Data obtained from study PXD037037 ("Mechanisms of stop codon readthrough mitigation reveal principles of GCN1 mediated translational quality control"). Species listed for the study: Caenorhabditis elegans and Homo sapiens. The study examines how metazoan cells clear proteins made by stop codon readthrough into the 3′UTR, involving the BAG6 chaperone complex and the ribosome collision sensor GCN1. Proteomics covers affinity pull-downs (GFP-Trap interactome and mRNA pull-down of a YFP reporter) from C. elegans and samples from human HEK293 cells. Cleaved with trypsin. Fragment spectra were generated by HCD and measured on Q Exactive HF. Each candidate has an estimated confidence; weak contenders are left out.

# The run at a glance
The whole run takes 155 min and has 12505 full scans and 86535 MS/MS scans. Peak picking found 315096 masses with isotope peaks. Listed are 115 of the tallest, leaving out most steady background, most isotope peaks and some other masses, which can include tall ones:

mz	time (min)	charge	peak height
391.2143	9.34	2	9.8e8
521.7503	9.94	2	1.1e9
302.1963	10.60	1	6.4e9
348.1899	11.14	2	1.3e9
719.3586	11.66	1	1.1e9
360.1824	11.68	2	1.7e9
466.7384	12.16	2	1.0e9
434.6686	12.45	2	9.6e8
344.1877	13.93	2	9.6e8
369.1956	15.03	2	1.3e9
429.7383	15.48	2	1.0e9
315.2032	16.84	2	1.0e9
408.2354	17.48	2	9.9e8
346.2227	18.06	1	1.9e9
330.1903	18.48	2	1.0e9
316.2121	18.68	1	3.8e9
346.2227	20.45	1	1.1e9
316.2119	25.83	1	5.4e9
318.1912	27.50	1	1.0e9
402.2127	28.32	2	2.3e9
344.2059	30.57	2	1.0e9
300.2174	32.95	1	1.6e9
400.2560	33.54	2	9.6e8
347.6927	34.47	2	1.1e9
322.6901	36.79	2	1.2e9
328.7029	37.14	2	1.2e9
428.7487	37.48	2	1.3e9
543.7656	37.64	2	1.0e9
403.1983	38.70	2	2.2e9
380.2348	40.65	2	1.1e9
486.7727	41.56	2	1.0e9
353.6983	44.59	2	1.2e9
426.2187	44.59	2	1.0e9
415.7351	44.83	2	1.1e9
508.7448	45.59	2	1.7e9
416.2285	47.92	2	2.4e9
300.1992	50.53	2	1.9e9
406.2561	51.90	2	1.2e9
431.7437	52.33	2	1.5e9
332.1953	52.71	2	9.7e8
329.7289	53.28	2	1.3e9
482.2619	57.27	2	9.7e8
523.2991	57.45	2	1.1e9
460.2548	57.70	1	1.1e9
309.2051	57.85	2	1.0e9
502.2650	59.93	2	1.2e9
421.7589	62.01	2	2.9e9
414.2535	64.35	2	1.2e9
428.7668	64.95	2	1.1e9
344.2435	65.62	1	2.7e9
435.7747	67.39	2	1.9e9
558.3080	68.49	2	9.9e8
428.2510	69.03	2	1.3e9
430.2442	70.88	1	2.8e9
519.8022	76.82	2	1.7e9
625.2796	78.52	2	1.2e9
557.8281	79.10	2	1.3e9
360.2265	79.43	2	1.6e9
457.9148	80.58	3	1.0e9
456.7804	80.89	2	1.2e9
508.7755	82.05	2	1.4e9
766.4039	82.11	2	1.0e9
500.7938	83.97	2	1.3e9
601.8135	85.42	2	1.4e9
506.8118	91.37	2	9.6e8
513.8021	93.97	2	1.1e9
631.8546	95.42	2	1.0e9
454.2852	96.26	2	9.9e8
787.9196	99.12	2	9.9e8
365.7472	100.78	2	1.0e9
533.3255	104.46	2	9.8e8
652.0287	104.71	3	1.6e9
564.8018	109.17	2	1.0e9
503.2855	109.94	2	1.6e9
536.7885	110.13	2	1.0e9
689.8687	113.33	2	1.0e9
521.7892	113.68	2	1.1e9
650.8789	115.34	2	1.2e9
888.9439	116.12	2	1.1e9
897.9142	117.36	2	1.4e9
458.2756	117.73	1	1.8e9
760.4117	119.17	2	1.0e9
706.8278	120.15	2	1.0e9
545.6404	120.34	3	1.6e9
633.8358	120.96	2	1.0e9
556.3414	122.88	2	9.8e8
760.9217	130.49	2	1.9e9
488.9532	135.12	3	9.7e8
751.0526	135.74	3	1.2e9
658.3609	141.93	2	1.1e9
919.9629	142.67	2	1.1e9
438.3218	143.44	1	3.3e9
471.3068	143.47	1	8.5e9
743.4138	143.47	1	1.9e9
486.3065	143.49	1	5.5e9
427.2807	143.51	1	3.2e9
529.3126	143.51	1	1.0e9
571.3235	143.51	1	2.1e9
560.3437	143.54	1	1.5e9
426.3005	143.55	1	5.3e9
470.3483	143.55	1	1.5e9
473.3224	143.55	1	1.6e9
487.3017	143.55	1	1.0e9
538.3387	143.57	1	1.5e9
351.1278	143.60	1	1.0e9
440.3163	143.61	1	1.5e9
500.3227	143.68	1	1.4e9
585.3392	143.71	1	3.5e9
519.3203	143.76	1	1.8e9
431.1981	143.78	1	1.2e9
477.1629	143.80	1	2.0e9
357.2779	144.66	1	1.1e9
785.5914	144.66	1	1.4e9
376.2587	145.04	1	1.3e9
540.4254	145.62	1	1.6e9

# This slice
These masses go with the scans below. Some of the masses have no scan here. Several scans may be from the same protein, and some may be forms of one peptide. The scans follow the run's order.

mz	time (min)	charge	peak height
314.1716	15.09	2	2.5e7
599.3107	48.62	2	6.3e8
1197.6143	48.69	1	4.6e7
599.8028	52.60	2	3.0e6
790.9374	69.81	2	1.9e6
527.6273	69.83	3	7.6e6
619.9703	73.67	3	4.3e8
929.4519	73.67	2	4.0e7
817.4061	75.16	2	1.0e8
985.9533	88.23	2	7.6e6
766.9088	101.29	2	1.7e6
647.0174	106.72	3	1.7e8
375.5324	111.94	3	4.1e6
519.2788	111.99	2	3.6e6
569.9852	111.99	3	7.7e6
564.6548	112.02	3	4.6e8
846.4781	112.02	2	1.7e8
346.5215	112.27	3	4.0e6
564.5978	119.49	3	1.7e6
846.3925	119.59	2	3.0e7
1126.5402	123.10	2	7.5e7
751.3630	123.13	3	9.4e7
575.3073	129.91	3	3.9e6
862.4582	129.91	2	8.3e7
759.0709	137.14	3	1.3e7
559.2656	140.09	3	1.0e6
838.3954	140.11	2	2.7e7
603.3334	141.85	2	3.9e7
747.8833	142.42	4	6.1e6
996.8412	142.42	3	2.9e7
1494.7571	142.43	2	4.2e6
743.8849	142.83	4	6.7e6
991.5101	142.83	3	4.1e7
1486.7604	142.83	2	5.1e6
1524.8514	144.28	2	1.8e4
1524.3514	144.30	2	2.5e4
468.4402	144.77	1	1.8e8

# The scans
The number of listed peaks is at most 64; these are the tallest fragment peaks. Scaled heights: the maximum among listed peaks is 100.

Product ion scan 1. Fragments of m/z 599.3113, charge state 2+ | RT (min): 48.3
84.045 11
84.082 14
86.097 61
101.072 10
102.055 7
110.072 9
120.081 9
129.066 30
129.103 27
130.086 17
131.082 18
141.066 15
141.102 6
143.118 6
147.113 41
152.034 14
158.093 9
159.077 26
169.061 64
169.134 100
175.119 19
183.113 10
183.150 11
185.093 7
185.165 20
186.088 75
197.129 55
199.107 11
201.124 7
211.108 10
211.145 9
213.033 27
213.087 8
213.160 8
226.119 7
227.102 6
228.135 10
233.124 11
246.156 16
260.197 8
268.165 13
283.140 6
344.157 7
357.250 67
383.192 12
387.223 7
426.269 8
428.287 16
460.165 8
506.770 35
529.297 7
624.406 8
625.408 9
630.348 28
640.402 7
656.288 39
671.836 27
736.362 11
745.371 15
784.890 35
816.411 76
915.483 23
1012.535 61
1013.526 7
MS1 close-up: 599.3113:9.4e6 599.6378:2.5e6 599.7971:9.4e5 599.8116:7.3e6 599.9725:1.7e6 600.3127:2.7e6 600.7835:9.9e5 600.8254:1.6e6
First choice: GQPVADTGDPIK [0.99]
Peak labels:
84.045: imm. Q-NH3
84.082: imm. K-NH3
86.097: imm. L/I
101.072: imm. Q
129.103: y1-H2O
130.086: y1-NH3
131.082: int. TG-CO
141.066: int. TG-H2O
147.113: y1
158.093: a2
159.077: int. TG
169.061: b2-NH3
169.134: int. PV-CO
183.150: int. PI-CO
185.093: int. DP-CO
186.088: b2
197.129: int. PV
211.145: int. PI
213.087: int. DP
226.119: int. QP
260.197: y2
268.165: int. PVA
283.140: b3
357.250: y3
383.192: int. PVAD
506.770: y10++
529.297: y5
630.348: y6
745.371: y7
816.411: y8
915.483: y9
1012.535: y10

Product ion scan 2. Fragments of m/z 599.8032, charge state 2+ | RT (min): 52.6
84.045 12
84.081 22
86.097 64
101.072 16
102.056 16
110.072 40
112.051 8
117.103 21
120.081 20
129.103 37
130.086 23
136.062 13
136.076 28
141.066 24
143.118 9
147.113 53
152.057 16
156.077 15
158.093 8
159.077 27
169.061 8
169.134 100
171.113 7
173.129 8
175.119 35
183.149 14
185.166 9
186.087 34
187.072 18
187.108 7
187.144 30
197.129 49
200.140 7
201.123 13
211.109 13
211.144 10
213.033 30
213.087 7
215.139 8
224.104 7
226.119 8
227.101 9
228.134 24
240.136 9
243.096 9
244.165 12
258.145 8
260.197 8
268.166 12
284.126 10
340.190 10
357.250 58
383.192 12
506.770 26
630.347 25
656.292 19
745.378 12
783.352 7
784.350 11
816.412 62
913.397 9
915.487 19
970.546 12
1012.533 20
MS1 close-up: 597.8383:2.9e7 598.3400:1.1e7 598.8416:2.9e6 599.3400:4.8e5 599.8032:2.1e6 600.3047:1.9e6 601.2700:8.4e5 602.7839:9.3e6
Against scan 1, the neutral mass is about 0.98 Da heavier. Recurring here: scan 1's y2, y3, y6, y7, y8, y9, y10 and y10++. Shifted by that mass: that scan's b2 to 187.072, b3 to 284.126.
First choice: GQ[Deamidated]PVADTGDPIK [0.98]
Peak labels:
84.081: imm. K-NH3
86.097: imm. L/I
129.103: y1-H2O
130.086: y1-NH3
147.113: y1
159.077: a2
169.061: b2-H2O
187.072: b2
260.197: y2
268.166: int. PVA
284.126: b3
357.250: y3
383.192: b4
506.770: y10++
630.347: y6
745.378: y7
816.412: y8
915.487: y9
1012.533: y10

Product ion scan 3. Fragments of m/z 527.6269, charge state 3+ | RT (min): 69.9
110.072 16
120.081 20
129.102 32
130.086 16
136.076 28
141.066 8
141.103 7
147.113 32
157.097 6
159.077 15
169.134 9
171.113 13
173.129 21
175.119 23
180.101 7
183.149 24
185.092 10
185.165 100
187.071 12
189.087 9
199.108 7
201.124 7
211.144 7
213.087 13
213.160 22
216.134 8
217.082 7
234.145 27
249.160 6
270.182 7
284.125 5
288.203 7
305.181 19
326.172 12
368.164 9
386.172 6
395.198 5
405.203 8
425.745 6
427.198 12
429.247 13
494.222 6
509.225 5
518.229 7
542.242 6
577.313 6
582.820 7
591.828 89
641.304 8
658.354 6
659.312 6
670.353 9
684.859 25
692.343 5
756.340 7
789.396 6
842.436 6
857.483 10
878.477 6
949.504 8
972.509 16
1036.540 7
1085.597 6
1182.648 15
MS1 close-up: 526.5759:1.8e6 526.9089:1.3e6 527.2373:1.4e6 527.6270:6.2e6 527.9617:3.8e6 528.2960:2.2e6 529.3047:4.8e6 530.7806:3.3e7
First choice: VIGEPIDERGPIASK [0.99]
Peak labels:
129.102: y1-H2O
130.086: y1-NH3
141.066: int. AS-H2O
147.113: y1
159.077: int. AS
171.113: int. IG
183.149: int. PI-CO
185.165: a2
187.071: int. GE
201.124: y4-NH3++
211.144: int. PI
213.160: b2
216.134: y2-H2O
234.145: y2
249.160: y5-H2O++
270.182: b3
284.125: int. GEP
305.181: y3
326.172: int. PID
429.247: y8++
582.820: y11-H2O++
591.828: y11++
684.859: y13++
857.483: y8
972.509: y9
1085.597: y10
1182.648: y11

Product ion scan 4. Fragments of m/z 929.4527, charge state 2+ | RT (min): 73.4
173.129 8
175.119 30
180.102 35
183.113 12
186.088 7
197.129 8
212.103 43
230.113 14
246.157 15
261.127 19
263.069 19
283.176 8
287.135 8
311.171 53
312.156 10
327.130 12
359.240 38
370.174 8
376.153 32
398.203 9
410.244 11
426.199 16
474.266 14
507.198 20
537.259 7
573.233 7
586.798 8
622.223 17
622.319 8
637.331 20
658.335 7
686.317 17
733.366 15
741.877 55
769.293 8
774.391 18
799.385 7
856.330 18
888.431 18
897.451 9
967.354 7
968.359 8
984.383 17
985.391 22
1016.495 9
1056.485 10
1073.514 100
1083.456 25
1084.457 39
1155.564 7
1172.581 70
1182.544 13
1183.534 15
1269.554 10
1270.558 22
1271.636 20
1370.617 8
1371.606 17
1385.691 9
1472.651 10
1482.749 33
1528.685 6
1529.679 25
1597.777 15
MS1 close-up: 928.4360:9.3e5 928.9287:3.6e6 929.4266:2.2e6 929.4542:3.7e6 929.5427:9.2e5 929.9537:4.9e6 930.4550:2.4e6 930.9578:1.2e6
First choice: IM[Oxidation]DPNVVGQNHYDIAR [0.99]
Peak labels:
175.119: y1
186.088: int. GQ
197.129: b2-CH4SO
212.103: int. PN
246.157: y2
261.127: b2
263.069: int. M[Oxidation]D
311.171: int. PNV
312.156: b3-CH4SO
327.130: int. DPN
359.240: y3
376.153: b3
426.199: int. DPNV
474.266: y4
537.259: y9++
586.798: y10++
622.319: b6-CH4SO
637.331: y5
686.317: b6
733.366: y13-NH3++
741.877: y13++
774.391: y6
799.385: y14++
888.431: y7
897.451: precursor-CH4SO++
1016.495: y8
1056.485: y9-NH3
1073.514: y9
1155.564: y10-NH3
1172.581: y10
1385.691: y12
1482.749: y13
1597.777: y14

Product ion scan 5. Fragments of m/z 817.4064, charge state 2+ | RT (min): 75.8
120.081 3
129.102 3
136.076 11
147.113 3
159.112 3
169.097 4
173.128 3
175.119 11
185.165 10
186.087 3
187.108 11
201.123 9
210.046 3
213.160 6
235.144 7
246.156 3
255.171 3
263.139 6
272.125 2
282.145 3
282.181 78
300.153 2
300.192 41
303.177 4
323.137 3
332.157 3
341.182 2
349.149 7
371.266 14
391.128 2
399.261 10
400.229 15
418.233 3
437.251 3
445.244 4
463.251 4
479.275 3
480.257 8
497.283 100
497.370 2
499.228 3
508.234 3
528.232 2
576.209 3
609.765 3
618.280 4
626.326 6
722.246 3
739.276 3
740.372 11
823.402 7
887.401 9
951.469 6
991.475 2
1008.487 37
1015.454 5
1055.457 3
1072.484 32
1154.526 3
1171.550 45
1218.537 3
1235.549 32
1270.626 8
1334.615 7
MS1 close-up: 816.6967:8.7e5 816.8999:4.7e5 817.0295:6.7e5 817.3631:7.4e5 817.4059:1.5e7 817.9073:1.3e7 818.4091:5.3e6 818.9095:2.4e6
First choice: VSLVYGQM[Oxidation]NEPPGAR [0.99]
Peak labels:
136.076: imm. Y
159.112: a2
169.097: b2-H2O
173.128: int. SL-CO
175.119: y1
185.165: int. LV-CO
186.087: int. GQ
187.108: b2
201.123: int. SL
213.160: int. LV
235.144: int. VY-CO
246.156: y2
263.139: int. VY
282.181: b3-H2O
300.192: b3
303.177: y3
349.149: int. YGQ
371.266: a4
391.128: int. M[Oxidation]NE
399.261: b4
400.229: y4
480.257: y5-NH3
497.283: y5
499.228: y9-H2O++
508.234: y9++
528.232: y10-NH3++
609.765: y11-NH3++
618.280: y11++
626.326: y6
740.372: y7
823.402: y8-CH4SO
887.401: y8
951.469: y9-CH4SO
1008.487: b9
1015.454: y9
1055.457: y10-NH3
1072.484: y10
1171.550: y11-CH4SO
1235.549: y11
1334.615: y12

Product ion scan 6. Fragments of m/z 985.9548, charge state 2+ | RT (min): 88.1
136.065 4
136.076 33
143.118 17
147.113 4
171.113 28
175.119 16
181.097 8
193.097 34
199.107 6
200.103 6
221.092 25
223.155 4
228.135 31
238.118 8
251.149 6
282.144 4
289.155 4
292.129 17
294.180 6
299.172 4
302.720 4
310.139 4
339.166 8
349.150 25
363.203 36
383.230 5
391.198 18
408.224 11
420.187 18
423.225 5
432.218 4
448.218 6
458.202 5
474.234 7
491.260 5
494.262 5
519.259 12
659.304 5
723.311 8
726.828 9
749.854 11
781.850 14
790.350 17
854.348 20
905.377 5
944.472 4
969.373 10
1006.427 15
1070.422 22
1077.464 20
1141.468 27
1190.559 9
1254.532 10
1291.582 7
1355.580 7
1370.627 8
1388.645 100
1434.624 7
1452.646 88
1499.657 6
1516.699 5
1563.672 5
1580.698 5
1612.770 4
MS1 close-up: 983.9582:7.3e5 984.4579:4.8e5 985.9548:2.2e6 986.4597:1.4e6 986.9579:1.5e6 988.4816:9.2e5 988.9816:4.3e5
First choice: AVGYQPTLATDMGSM[Oxidation]QER [0.95]
Peak labels:
136.076: imm. Y
143.118: a2
171.113: b2
175.119: y1
181.097: int. PT-H2O
193.097: int. GY-CO
199.107: int. PT
221.092: int. GY
228.135: b3
292.129: int. YQ
349.150: int. GYQ
363.203: a4
383.230: int. PTLA
391.198: b4
432.218: y3
448.218: int. VGYQ
491.260: a5
519.259: b5
723.311: y6
726.828: y13++
781.850: y14-H2O++
790.350: y7-CH4SO
854.348: y7
905.377: y8-CH4SO
969.373: y8
1006.427: y9-CH4SO
1070.422: y9
1077.464: y10-CH4SO
1141.468: y10
1254.532: y11
1355.580: y12
1388.645: y13-CH4SO
1434.624: y13-H2O
1452.646: y13
1516.699: y14-CH4SO
1563.672: y14-NH3
1580.698: y14

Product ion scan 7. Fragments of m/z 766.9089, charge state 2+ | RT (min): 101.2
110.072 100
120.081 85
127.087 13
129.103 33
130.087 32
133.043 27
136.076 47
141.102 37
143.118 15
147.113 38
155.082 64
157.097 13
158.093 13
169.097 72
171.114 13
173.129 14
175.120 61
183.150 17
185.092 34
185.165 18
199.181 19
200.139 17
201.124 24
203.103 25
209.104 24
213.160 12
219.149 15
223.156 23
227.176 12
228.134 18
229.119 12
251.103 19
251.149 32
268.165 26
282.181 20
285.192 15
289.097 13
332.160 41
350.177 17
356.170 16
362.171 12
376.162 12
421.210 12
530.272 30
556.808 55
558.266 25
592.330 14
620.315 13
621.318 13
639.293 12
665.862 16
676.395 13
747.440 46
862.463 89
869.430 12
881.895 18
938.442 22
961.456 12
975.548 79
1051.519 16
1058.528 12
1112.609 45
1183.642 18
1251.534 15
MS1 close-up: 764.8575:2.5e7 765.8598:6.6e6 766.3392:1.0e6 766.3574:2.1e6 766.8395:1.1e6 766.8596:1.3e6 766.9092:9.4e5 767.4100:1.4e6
First choice: TTFAHLDATTVLSR [0.99]
Peak labels:
110.072: imm. H
120.081: imm. F
158.093: y1-NH3
173.129: int. TV-CO
175.120: y1
185.092: b2-H2O
185.165: int. VL-CO
201.124: int. TV
203.103: b2
209.104: int. AH
213.160: int. VL
223.156: int. HL-CO
229.119: int. LD
251.149: int. HL
332.160: b3-H2O
350.177: b3
356.170: int. FAH
421.210: b4
530.272: a5
556.808: y10++
558.266: b5
592.330: y11++
665.862: y12++
676.395: y6
747.440: y7
862.463: y8
975.548: y9
1112.609: y10
1183.642: y11

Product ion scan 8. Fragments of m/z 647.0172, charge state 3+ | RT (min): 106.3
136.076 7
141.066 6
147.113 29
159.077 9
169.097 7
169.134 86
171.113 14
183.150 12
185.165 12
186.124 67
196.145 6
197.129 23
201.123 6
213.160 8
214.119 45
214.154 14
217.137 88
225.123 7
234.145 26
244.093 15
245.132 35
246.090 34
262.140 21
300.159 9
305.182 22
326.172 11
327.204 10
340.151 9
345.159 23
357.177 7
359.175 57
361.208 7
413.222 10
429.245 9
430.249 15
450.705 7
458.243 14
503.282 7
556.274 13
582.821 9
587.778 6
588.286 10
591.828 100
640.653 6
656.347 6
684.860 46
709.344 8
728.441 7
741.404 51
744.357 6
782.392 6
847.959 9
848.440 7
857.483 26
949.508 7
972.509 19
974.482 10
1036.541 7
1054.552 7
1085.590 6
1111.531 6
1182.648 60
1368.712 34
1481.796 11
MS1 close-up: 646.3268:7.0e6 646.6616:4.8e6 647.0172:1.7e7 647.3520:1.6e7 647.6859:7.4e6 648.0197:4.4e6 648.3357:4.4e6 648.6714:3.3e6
Relative to scan 3, the neutral mass is about 358.17 Da heavier. The peaks in common include scan 3's y3, y8, y8++, y9, y10, y11, y11++ and y13++.
First choice: IMNVIGEPIDERGPIASK [0.99]
Peak labels:
141.066: int. AS-H2O
147.113: y1
159.077: int. AS
171.113: int. IG
185.165: int. VI-CO
186.124: int. NV-CO
201.123: y4-NH3++
213.160: int. VI
214.119: int. NV
217.137: a2
234.145: y2
245.132: b2
246.090: int. MN
305.182: y3
326.172: int. PID
327.204: int. NVI
345.159: int. MNV
359.175: b3
429.245: y8++
430.249: a4
458.243: b4
582.821: y11-H2O++
591.828: y11++
656.347: y12++
684.860: y13++
728.441: y7
741.404: y14++
847.959: y16++
857.483: y8
972.509: y9
1085.590: y10
1182.648: y11
1368.712: y13
1481.796: y14
Probably co-isolated: QLDQVLEHGGDIEAAVDK/3 at m/z 646.33, with y2 262.140, b3 357.177, y3 361.208, y5 503.282, y10 974.482, y11 1111.531

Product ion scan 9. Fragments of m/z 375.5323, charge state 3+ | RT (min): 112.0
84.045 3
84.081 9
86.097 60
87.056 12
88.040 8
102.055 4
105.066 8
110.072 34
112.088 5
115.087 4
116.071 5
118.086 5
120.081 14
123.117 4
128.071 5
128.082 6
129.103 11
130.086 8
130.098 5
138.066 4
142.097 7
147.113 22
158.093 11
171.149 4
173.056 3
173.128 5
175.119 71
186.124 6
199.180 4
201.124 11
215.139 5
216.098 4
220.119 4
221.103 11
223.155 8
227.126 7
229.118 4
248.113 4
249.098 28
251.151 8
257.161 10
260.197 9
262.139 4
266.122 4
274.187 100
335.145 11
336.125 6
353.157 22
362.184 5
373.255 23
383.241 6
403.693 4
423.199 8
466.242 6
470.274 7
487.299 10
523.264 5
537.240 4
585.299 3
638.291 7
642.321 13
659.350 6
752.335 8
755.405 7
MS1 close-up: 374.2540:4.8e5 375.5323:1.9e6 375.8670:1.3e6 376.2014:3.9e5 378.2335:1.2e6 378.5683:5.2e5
First choice: SQHLGDNVVR [0.99]
Peak labels:
84.045: imm. Q-NH3
86.097: imm. L/I
87.056: imm. N
88.040: imm. D
110.072: imm. H
112.088: imm. R-NH3
158.093: y1-NH3
173.056: int. GD
175.119: y1
216.098: b2
223.155: int. HL-CO
251.151: int. HL
257.161: y2-NH3
262.139: b5++
274.187: y2
335.145: b3-H2O
353.157: b3
373.255: y3
423.199: int. HLGD
466.242: b4
470.274: y4-NH3
487.299: y4
523.264: b5
585.299: y5-NH3
638.291: b6
642.321: y6-NH3
659.350: y6
752.335: b7
755.405: y7-NH3

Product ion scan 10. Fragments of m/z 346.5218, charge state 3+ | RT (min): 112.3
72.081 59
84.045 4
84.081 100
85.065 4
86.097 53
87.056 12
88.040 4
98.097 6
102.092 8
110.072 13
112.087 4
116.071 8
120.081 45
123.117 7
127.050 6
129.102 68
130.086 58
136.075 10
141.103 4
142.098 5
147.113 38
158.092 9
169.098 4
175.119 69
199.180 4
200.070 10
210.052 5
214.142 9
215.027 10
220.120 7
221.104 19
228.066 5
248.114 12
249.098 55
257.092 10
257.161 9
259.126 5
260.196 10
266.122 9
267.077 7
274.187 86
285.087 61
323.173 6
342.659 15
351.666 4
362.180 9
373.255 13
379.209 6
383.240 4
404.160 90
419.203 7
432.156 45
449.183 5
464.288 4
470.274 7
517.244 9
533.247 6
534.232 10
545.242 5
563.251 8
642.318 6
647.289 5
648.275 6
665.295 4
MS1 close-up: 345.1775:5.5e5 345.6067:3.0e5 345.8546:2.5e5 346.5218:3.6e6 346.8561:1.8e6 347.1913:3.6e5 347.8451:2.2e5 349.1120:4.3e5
Compared with scan 9, this peptide measures about 87.03 Da lighter. Recurring here: scan 9's y1, y2 and y3. Moved by the same mass: scan 9's b3 to 266.122 (b2 here), b4 to 379.209 (b3 here), b7 to 665.295 (b6 here).
First choice: QHLGDNVVR [0.99]
Peak labels:
72.081: imm. V
84.045: imm. Q-NH3
86.097: imm. L/I
87.056: imm. N
88.040: imm. D
110.072: imm. H
112.087: imm. R-NH3
158.092: y1-NH3
175.119: y1
248.114: b2-H2O
249.098: b2-NH3
257.161: y2-NH3
266.122: b2
274.187: y2
362.180: b3-NH3
373.255: y3
379.209: b3
419.203: b4-NH3
470.274: y4-NH3
533.247: b5-H2O
534.232: b5-NH3
642.318: y6-NH3
647.289: b6-H2O
648.275: b6-NH3
665.295: b6

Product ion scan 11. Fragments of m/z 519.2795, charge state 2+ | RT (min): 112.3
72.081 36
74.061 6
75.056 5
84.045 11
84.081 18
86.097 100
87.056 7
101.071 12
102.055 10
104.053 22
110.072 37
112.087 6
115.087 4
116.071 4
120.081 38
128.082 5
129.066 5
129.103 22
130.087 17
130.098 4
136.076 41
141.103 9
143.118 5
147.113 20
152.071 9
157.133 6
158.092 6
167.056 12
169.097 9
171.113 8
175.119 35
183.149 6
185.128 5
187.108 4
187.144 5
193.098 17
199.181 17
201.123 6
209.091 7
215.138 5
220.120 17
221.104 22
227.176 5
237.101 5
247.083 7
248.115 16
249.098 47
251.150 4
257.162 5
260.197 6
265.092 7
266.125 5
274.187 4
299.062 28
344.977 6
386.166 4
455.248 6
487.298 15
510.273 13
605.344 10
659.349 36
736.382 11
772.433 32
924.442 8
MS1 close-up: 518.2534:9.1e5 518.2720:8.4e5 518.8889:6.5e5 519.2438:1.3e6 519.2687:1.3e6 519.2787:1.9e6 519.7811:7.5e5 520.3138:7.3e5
The same neutral mass as scan 10, in a different charge state and at about the same time. Shared peaks include that scan's b2, y1 and y2.
First choice: QHLGDNVVR [0.99]
Peak labels:
72.081: imm. V
84.045: imm. Q-NH3
86.097: imm. L/I
87.056: imm. N
101.071: a1
110.072: imm. H
112.087: imm. R-NH3
143.118: int. LG-CO
158.092: y1-NH3
171.113: int. LG
175.119: y1
248.115: b2-H2O
249.098: b2-NH3
251.150: int. HL
257.162: y2-NH3
266.125: b2
274.187: y2
386.166: int. GDNV
455.248: y8++
487.298: y4
510.273: precursor-H2O++
659.349: y6
772.433: y7

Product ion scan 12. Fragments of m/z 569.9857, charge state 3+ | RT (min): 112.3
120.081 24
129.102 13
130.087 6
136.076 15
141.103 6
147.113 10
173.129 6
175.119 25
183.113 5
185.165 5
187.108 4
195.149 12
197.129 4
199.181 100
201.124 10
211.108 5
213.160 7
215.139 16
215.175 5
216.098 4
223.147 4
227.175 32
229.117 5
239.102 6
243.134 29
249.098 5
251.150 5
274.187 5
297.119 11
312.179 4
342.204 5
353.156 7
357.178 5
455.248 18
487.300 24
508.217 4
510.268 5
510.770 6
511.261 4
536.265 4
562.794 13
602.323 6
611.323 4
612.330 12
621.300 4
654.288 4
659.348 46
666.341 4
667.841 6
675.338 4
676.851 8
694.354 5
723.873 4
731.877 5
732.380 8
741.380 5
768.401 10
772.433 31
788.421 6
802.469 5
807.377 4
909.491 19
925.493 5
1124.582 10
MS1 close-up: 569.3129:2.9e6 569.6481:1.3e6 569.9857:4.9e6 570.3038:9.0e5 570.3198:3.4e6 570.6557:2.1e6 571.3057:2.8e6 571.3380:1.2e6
First choice: not identified

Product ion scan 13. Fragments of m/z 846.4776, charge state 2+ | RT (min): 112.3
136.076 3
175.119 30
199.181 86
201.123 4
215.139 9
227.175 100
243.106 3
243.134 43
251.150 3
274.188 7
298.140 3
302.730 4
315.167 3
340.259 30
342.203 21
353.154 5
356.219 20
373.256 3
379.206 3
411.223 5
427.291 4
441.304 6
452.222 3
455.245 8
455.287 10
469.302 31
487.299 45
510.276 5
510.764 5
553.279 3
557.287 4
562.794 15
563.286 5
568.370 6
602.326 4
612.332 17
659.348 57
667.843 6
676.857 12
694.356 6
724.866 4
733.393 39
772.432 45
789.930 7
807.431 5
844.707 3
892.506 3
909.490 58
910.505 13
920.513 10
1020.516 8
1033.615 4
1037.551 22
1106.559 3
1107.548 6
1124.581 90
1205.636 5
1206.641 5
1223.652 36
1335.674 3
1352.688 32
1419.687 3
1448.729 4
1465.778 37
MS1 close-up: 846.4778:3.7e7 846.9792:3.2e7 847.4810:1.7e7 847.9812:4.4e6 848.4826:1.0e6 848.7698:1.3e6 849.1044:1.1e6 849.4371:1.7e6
Relative to scan 9, this peptide measures about 567.37 Da heavier. The peaks in common include that scan's y1, y2, y3, y4 and y6. Shifted by that mass: scan 9's b3 to 920.513 (b8 here).
First choice: LILEVSQHLGDNVVR [0.99]
Peak labels:
175.119: y1
199.181: a2
215.139: int. LE-CO
227.175: b2
243.134: int. LE
251.150: int. HL
274.188: y2
315.167: int. VSQ
340.259: b3
342.203: int. LEV
353.154: int. SQH
356.219: int. ILE
373.256: y3
379.206: int. QHL
441.304: a4
452.222: int. VSQH
455.245: y8++
455.287: int. ILEV
469.302: b4
487.299: y4
510.276: y9-H2O++
510.764: y9-NH3++
562.794: y10++
568.370: b5
602.326: y5
612.332: y11++
659.348: y6
667.843: y12-H2O++
733.393: y13++
772.432: y7
789.930: y14++
909.490: y8
920.513: b8
1020.516: y9-NH3
1037.551: y9
1107.548: y10-NH3
1124.581: y10
1223.652: y11
1335.674: y12-NH3
1352.688: y12
1465.778: y13

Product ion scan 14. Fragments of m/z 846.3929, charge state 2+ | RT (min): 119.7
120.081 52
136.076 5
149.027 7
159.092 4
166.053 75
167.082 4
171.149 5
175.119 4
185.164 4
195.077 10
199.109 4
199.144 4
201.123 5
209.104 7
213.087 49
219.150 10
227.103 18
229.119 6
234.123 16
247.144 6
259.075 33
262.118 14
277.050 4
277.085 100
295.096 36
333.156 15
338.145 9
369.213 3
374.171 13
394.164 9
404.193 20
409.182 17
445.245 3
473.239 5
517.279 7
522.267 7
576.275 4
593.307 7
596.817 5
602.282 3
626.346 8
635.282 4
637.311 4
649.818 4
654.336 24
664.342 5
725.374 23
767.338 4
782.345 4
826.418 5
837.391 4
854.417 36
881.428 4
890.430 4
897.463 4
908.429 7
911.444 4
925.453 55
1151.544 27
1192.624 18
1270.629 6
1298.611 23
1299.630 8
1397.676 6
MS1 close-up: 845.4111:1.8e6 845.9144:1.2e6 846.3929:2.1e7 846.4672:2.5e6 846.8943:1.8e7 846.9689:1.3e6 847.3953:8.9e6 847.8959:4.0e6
First choice: NFAAIHAEAPEFVEM[Oxidation] [0.99]
Peak labels:
120.081: imm. F
166.053: y1
199.109: int. PE-CO
201.123: int. VE-CO
209.104: int. HA
219.150: int. FV-CO
227.103: int. PE
229.119: int. VE
234.123: a2
247.144: int. FV
262.118: b2
277.085: y2-H2O
295.096: y2
333.156: b3
338.145: int. HAE
374.171: int. PEF
394.164: y3
404.193: b4
409.182: int. HAEA
473.239: int. PEFV
517.279: b5
576.275: b11++
602.282: int. PEFVE
626.346: a6
637.311: b6-NH3
649.818: b12++
654.336: b6
725.374: b7
826.418: a8
837.391: precursor-H2O++
854.417: b8
897.463: a9
908.429: b9-NH3
925.453: b9
1151.544: b11
1270.629: a12
1298.611: b12
1397.676: b13

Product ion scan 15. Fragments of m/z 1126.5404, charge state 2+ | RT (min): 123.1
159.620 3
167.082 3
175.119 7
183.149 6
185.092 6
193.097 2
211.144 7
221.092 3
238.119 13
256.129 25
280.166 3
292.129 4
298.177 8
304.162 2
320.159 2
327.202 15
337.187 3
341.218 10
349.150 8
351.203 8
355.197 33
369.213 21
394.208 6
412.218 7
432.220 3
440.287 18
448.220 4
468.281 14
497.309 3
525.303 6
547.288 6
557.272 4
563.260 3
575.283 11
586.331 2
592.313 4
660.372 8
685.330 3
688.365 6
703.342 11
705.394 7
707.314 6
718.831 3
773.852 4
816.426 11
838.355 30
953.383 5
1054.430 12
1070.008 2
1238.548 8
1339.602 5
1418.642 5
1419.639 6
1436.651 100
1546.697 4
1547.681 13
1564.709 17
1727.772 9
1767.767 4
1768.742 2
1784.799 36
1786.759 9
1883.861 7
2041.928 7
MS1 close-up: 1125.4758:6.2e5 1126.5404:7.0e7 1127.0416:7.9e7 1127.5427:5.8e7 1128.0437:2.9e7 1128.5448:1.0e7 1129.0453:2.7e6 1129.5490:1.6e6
First choice: IPSAVGYQPTLATDMGSMQER [0.99]
Peak labels:
167.082: int. PS-H2O
175.119: y1
183.149: a2
185.092: int. PS
193.097: int. GY-CO
211.144: b2
221.092: int. GY
238.119: int. PSA-H2O
256.129: int. PSA
280.166: b3-H2O
292.129: int. YQ
298.177: b3
304.162: y2
320.159: int. VGY
341.218: a4
349.150: int. GYQ
351.203: b4-H2O
355.197: int. PSAV
369.213: b4
412.218: int. PSAVG
432.220: y3
440.287: a5
448.220: int. VGYQ
468.281: b5
497.309: a6
525.303: b6
563.260: y4
575.283: int. PSAVGY
660.372: a7
688.365: b7
707.314: y6
718.831: y13++
773.852: y14-H2O++
816.426: b8
838.355: y7
953.383: y8
1054.430: y9
1238.548: y11
1339.602: y12
1418.642: y13-H2O
1419.639: y13-H2O iso1
1436.651: y13
1546.697: y14-H2O
1547.681: y14-NH3
1564.709: y14
1727.772: y15
1767.767: y16-NH3
1784.799: y16
1883.861: y17
2041.928: y19

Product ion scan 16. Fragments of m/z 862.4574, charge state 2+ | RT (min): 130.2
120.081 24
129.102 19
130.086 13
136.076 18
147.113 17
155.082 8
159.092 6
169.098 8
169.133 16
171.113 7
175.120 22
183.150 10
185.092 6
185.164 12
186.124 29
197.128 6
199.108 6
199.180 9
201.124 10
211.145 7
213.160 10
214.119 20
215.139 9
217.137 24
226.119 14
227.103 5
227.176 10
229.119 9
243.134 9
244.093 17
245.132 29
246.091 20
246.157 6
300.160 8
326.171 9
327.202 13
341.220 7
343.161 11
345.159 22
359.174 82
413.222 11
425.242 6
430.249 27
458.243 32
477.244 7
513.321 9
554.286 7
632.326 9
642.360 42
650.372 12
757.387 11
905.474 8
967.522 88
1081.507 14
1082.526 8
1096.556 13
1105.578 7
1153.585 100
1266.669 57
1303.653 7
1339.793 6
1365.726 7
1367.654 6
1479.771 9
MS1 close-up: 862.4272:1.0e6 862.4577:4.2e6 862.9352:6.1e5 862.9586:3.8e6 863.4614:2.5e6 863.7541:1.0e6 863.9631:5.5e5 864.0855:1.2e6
Relative to scan 8, the neutral mass is about 215.13 Da lighter. The peaks in common include that scan's b2, b3 and b4. Moved by the same mass: scan 8's y7 to 513.321 (y5 here), y8 to 642.360 (y6 here), y13 to 1153.585 (y11 here), y14 to 1266.669 (y12 here).
First choice: IMNVIGEPIDERGPIA [0.99]
Peak labels:
155.082: int. GP
171.113: int. IG
183.150: int. PI-CO
185.164: int. VI-CO
186.124: int. NV-CO
199.108: int. EP-CO
201.124: int. ID-CO
211.145: int. PI
213.160: int. VI
214.119: int. NV
217.137: a2
227.103: int. EP
229.119: int. ID
245.132: b2
246.091: int. MN
326.171: int. PID
327.202: int. NVI
345.159: int. MNV
359.174: b3
430.249: a4
458.243: b4
513.321: y5
642.360: y6
757.387: b7
967.522: b9
1096.556: y10
1153.585: y11
1266.669: y12
1365.726: y13
1479.771: y14

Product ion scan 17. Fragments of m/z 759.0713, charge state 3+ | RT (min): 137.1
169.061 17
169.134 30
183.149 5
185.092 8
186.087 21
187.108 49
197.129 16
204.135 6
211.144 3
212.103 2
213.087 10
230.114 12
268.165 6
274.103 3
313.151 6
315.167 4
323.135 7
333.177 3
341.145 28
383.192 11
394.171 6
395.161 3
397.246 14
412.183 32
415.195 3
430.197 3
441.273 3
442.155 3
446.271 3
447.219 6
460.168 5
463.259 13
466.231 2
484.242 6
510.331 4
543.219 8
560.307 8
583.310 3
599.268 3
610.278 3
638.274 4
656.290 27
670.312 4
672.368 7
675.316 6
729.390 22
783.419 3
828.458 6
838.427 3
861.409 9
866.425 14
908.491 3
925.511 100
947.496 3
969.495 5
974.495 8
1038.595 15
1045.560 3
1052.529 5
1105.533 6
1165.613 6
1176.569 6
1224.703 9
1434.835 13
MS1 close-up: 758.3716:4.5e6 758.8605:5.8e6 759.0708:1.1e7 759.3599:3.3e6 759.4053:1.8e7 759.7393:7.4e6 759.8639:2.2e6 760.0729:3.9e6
First choice: GQPVADTGDPIK[Carboxymethyl]IPVGPETLGR [0.40]
Peak labels:
169.061: b2-NH3
186.087: b2
268.165: int. PVA
274.103: int. DTG
383.192: int. PVAD
397.246: int. PIK[Carboxymethyl]
446.271: y4
463.259: y9++
484.242: int. PVADT
510.331: int. PIK[Carboxymethyl]I
672.368: y6
729.390: y7
828.458: y8
908.491: y9-NH3
925.511: y9
947.496: y18++
1038.595: y10
1045.560: y20++
1224.703: y11
1434.835: y13

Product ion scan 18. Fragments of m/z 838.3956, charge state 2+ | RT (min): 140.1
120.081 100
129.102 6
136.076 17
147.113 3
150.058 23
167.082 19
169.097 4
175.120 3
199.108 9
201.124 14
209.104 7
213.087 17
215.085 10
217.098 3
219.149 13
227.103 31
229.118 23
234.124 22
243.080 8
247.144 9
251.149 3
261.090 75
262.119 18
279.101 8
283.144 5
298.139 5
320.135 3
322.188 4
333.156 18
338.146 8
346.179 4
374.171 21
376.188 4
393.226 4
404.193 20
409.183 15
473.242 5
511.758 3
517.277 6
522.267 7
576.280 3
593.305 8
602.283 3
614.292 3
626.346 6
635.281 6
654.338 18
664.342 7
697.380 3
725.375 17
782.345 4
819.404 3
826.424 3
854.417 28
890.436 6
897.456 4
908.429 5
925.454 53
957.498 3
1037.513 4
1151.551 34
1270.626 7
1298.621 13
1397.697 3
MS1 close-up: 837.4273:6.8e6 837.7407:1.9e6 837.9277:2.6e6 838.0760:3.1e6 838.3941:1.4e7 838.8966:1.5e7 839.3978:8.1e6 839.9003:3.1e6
Relative to scan 14, the neutral mass is about 15.99 Da lighter. Recurring here: scan 14's b6, b7, b8, b9, b11, b11++, b12 and b13. Shifted by that mass: scan 14's y1 to 150.058, y2 to 279.101.
First choice: NFAAIHAEAPEFVEM [0.99]
Peak labels:
120.081: imm. F
150.058: y1
169.097: int. AP
199.108: int. PE-CO
201.124: int. VE-CO
209.104: int. HA
219.149: int. FV-CO
227.103: int. PE
229.118: int. VE
234.124: a2
247.144: int. FV
251.149: int. IH
261.090: y2-H2O
262.119: b2
279.101: y2
298.139: int. EAP
320.135: int. HAE-H2O
322.188: int. AIH
333.156: b3
338.146: int. HAE
374.171: int. PEF
376.188: int. EFV
393.226: int. AAIH
404.193: b4
409.183: int. HAEA
473.242: int. PEFV
511.758: b10++
517.277: b5
576.280: b11++
602.283: int. PEFVE
626.346: a6
654.338: b6
697.380: a7
725.375: b7
826.424: a8
854.417: b8
897.456: a9
908.429: b9-NH3
925.454: b9
1151.551: b11
1270.626: a12
1298.621: b12
1397.697: b13

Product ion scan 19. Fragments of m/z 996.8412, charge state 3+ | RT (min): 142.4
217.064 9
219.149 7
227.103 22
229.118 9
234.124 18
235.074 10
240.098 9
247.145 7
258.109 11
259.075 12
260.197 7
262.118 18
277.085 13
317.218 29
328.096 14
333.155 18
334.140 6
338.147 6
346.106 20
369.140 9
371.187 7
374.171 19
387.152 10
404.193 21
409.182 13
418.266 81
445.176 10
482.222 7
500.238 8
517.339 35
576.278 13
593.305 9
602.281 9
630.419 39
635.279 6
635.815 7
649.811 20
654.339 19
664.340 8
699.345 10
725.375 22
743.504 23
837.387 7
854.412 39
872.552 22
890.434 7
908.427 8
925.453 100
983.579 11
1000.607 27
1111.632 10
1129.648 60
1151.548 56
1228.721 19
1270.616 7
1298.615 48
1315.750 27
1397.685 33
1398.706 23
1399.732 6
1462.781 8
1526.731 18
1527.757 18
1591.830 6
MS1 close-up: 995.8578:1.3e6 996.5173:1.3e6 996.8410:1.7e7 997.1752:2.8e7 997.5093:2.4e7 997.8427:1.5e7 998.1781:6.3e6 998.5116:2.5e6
Against scan 14, this peptide measures about 1296.73 Da heavier. Shared peaks include scan 14's b7, b8, b9, b11, b11++, b12, b12++ and b13. Moved by the same mass: scan 14's y1 to 1462.781 (y13 here), y2 to 1591.830 (y14 here).
First choice: NFAAIHAEAPEFVEM[Oxidation]SVEQEILVTGIK [0.99]
Peak labels:
217.064: int. M[Oxidation]S-H2O
219.149: int. FV-CO
227.103: int. PE
229.118: int. VE
234.124: a2
235.074: int. M[Oxidation]S
240.098: int. EQ-H2O
247.145: int. FV
258.109: int. EQ
259.075: int. EM[Oxidation]-H2O
260.197: y2
262.118: b2
277.085: int. EM[Oxidation]
317.218: y3
333.155: b3
338.147: int. HAE
369.140: int. EQE-H2O
374.171: int. PEF
387.152: int. EQE
404.193: b4
409.182: int. HAEA
418.266: y4
500.238: int. EQEI
517.339: y5
576.278: b11++
602.281: int. PEFVE
630.419: y6
649.811: b12++
654.339: b6
699.345: b13++
725.375: b7
743.504: y7
837.387: b15++
854.412: b8
872.552: y8
908.427: b9-NH3
925.453: b9
983.579: y9-NH3
1000.607: y9
1111.632: y10-H2O
1129.648: y10
1151.548: b11
1228.721: y11
1270.616: a12
1298.615: b12
1315.750: y12
1397.685: b13
1462.781: y13
1526.731: b14
1591.830: y14

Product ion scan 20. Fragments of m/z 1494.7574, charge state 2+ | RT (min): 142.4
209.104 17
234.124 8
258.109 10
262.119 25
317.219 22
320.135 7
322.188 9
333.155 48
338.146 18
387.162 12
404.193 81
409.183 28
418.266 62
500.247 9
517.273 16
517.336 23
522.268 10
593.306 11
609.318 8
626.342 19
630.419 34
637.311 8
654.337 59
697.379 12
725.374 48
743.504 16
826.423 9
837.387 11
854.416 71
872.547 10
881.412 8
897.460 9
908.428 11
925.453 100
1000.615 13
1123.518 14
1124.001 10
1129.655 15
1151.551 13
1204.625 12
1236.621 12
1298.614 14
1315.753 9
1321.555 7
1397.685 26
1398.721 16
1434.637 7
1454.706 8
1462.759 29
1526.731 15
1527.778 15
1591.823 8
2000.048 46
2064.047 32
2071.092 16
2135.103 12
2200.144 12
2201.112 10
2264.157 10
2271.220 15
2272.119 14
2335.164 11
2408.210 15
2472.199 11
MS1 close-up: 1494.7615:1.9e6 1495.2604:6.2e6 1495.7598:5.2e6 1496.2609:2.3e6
Same neutral mass as scan 19, in a different charge state and at about the same time. Shared peaks include that scan's y4, y5, y6, y7, y8, y10, y12 and y14.
First choice: NFAAIHAEAPEFVEM[Oxidation]SVEQEILVTGIK [0.99]
Peak labels:
209.104: int. HA
234.124: a2
258.109: int. EQ
262.119: b2
317.219: y3
320.135: int. HAE-H2O
322.188: int. AIH
333.155: b3
338.146: int. HAE
404.193: b4
409.183: int. HAEA
418.266: y4
500.247: b5-NH3
517.273: b5
517.336: y5
626.342: a6
630.419: y6
637.311: b6-NH3
654.337: b6
697.379: a7
725.374: b7
743.504: y7
826.423: a8
837.387: b15++
854.416: b8
872.547: y8
897.460: a9
908.428: b9-NH3
925.453: b9
1123.518: b20++
1129.655: y10
1151.551: b11
1204.625: y22-CH4SO++
1236.621: y22++
1298.614: b12
1315.753: y12
1397.685: b13
1462.759: precursor-CH4SO++
1526.731: b14
1591.823: y14
2000.048: y18-CH4SO
2064.047: y18
2071.092: y19-CH4SO
2135.103: y19
2200.144: y20-CH4SO
2264.157: y20
2335.164: y21
2472.199: b22

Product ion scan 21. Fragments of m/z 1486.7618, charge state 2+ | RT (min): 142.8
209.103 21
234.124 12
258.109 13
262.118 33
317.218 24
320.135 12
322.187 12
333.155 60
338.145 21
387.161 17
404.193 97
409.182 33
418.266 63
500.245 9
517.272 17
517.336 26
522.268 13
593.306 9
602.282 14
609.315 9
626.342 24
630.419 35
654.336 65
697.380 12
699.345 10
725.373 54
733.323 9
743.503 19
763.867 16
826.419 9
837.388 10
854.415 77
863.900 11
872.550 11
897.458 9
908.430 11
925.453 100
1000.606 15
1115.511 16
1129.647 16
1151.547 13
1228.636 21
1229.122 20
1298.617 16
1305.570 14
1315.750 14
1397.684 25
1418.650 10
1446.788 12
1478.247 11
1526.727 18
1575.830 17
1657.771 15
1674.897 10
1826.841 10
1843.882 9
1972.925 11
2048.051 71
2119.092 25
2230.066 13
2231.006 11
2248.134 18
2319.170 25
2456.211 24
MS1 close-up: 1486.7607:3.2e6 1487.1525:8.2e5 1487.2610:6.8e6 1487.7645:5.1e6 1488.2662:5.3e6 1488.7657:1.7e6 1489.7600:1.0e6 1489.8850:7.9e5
Relative to scan 20, this peptide measures about 15.99 Da lighter. Shared peaks include that scan's y3, y4, y5, y6, y7, y8, y10 and y12. Shifted by that mass, divided by the ion's charge: that scan's b20++ to 1115.511, y14 to 1575.830, y18 to 2048.051, y19 to 2119.092, y20 to 2248.134.
First choice: NFAAIHAEAPEFVEMSVEQEILVTGIK [0.99]
Peak labels:
209.103: int. HA
234.124: a2
258.109: int. EQ
262.118: b2
317.218: y3
320.135: int. HAE-H2O
322.187: int. AIH
333.155: b3
338.145: int. HAE
404.193: b4
409.182: int. HAEA
418.266: y4
517.272: b5
517.336: y5
602.282: int. PEFVE
626.342: a6
630.419: y6
654.336: b6
697.380: a7
699.345: b13++
725.373: b7
733.323: int. PEFVEM
743.503: y7
763.867: b14++
826.419: a8
837.388: b8-NH3
854.415: b8
863.900: b16-H2O++
872.550: y8
897.458: a9
908.430: b9-NH3
925.453: b9
1000.606: y9
1115.511: b20++
1129.647: y10
1151.547: b11
1298.617: b12
1315.750: y12
1397.684: b13
1446.788: y13
1478.247: precursor-NH3++
1526.727: b14
1575.830: y14
1657.771: b15
1674.897: y15
1826.841: b17-NH3
1843.882: b17
1972.925: b18
2048.051: y18
2119.092: y19
2248.134: y20
2319.170: y21

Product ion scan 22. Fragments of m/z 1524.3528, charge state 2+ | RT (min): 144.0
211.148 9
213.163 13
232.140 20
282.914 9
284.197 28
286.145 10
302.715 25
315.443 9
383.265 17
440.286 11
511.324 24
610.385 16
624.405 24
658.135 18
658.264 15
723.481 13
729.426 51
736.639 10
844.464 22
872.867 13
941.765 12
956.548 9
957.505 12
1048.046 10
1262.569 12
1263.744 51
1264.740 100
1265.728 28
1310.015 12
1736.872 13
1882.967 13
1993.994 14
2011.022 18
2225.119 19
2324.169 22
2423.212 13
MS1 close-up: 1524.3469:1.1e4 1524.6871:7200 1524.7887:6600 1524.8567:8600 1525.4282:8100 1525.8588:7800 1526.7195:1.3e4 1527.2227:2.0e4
First choice: IVAVIGAVVDVQFDENLPPILN[Deamidated]GLEVVGR at M+1 [0.80]; alternatively IVAVIGAVVDVQFDEN[Deamidated]LPPILNGLEVVGR at M+1 [0.10]
Peak labels (first sequence):
213.163: b2
232.140: y2
284.197: b3
383.265: b4
624.405: b7
723.481: b8
729.426: y7
844.464: y8
1264.740: y12
1882.967: y17
1993.994: y18-NH3
2011.022: y18
2225.119: y20
2324.169: y21

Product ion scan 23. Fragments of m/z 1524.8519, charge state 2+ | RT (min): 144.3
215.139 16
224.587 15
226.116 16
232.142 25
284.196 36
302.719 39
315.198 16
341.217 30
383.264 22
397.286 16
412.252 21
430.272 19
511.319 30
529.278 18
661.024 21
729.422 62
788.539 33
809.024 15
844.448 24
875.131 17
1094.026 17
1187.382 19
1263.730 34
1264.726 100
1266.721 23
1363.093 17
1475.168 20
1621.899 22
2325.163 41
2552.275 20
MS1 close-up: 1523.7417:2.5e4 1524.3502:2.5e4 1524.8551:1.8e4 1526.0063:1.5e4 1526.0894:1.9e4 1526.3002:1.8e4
First choice: IVAVIGAVVDVQFDENLPPILN[Deamidated]GLEVVGR at M+2 [0.90]
Peak labels:
232.142: y2
284.196: b3
341.217: int. AVIG
383.264: b4
430.272: y4
729.422: y7
844.448: y8
1264.726: y12

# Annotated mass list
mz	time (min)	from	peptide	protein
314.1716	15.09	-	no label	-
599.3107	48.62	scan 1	GQPVADTGDPIK	atp-2
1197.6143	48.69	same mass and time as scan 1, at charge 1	GQPVADTGDPIK	atp-2
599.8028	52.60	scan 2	GQ[Deamidated]PVADTGDPIK	atp-2
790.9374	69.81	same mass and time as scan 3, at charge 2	VIGEPIDERGPIASK	atp-2
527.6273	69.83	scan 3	VIGEPIDERGPIASK	atp-2
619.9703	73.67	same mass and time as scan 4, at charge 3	IM[Oxidation]DPNVVGQNHYDIAR	atp-2
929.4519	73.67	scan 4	IM[Oxidation]DPNVVGQNHYDIAR	atp-2
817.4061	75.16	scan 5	VSLVYGQM[Oxidation]NEPPGAR	atp-2
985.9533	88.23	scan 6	AVGYQPTLATDMGSM[Oxidation]QER	atp-2
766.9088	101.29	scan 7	TTFAHLDATTVLSR	atp-2 (or a close relative)
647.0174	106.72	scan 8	IMNVIGEPIDERGPIASK	atp-2
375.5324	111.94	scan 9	SQHLGDNVVR	atp-2
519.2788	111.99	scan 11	QHLGDNVVR	atp-2
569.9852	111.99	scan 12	no label	-
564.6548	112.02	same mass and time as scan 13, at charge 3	LILEVSQHLGDNVVR	atp-2
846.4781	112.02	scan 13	LILEVSQHLGDNVVR	atp-2
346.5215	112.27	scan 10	QHLGDNVVR	atp-2
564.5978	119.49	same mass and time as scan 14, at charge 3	NFAAIHAEAPEFVEM[Oxidation]	atp-2
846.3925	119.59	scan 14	NFAAIHAEAPEFVEM[Oxidation]	atp-2
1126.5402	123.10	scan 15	IPSAVGYQPTLATDMGSMQER	atp-2
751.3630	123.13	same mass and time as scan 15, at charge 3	IPSAVGYQPTLATDMGSMQER	atp-2
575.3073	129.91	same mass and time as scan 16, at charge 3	IMNVIGEPIDERGPIA	atp-2
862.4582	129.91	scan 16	IMNVIGEPIDERGPIA	atp-2
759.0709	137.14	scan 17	GQPVADTGDPIK[Carboxymethyl]IPVGPETLGR (only a guess)	atp-2, if the peptide is right
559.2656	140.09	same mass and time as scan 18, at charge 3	NFAAIHAEAPEFVEM	atp-2
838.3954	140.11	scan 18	NFAAIHAEAPEFVEM	atp-2
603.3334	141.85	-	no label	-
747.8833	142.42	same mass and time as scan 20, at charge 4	NFAAIHAEAPEFVEM[Oxidation]SVEQEILVTGIK	atp-2
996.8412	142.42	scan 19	NFAAIHAEAPEFVEM[Oxidation]SVEQEILVTGIK	atp-2
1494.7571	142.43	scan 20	NFAAIHAEAPEFVEM[Oxidation]SVEQEILVTGIK	atp-2
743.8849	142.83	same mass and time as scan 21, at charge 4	NFAAIHAEAPEFVEMSVEQEILVTGIK	atp-2
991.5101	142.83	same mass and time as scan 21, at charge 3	NFAAIHAEAPEFVEMSVEQEILVTGIK	atp-2
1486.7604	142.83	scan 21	NFAAIHAEAPEFVEMSVEQEILVTGIK	atp-2
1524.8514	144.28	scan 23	IVAVIGAVVDVQFDENLPPILN[Deamidated]GLEVVGR at M+2	atp-2
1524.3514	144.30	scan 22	IVAVIGAVVDVQFDENLPPILN[Deamidated]GLEVVGR at M+1 (uncertain)	atp-2
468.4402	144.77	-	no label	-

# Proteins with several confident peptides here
- Scans 1, 2, 3, 4, 5, 6, 7, 8, 9, 10, 11, 13, 14, 15, 16, 18, 19, 20, 21, 22 and 23: 15 peptides of ATP synthase subunit beta, mitochondrial (atp-2, P46561). These scans cover residues 72-100, 104-118, 131-142, 153-197, 274-288, 334-354, 383-396 and 416-431 of its 538 residues. 1 of the peptides could also come from a close relative. Scan 17 may belong here too.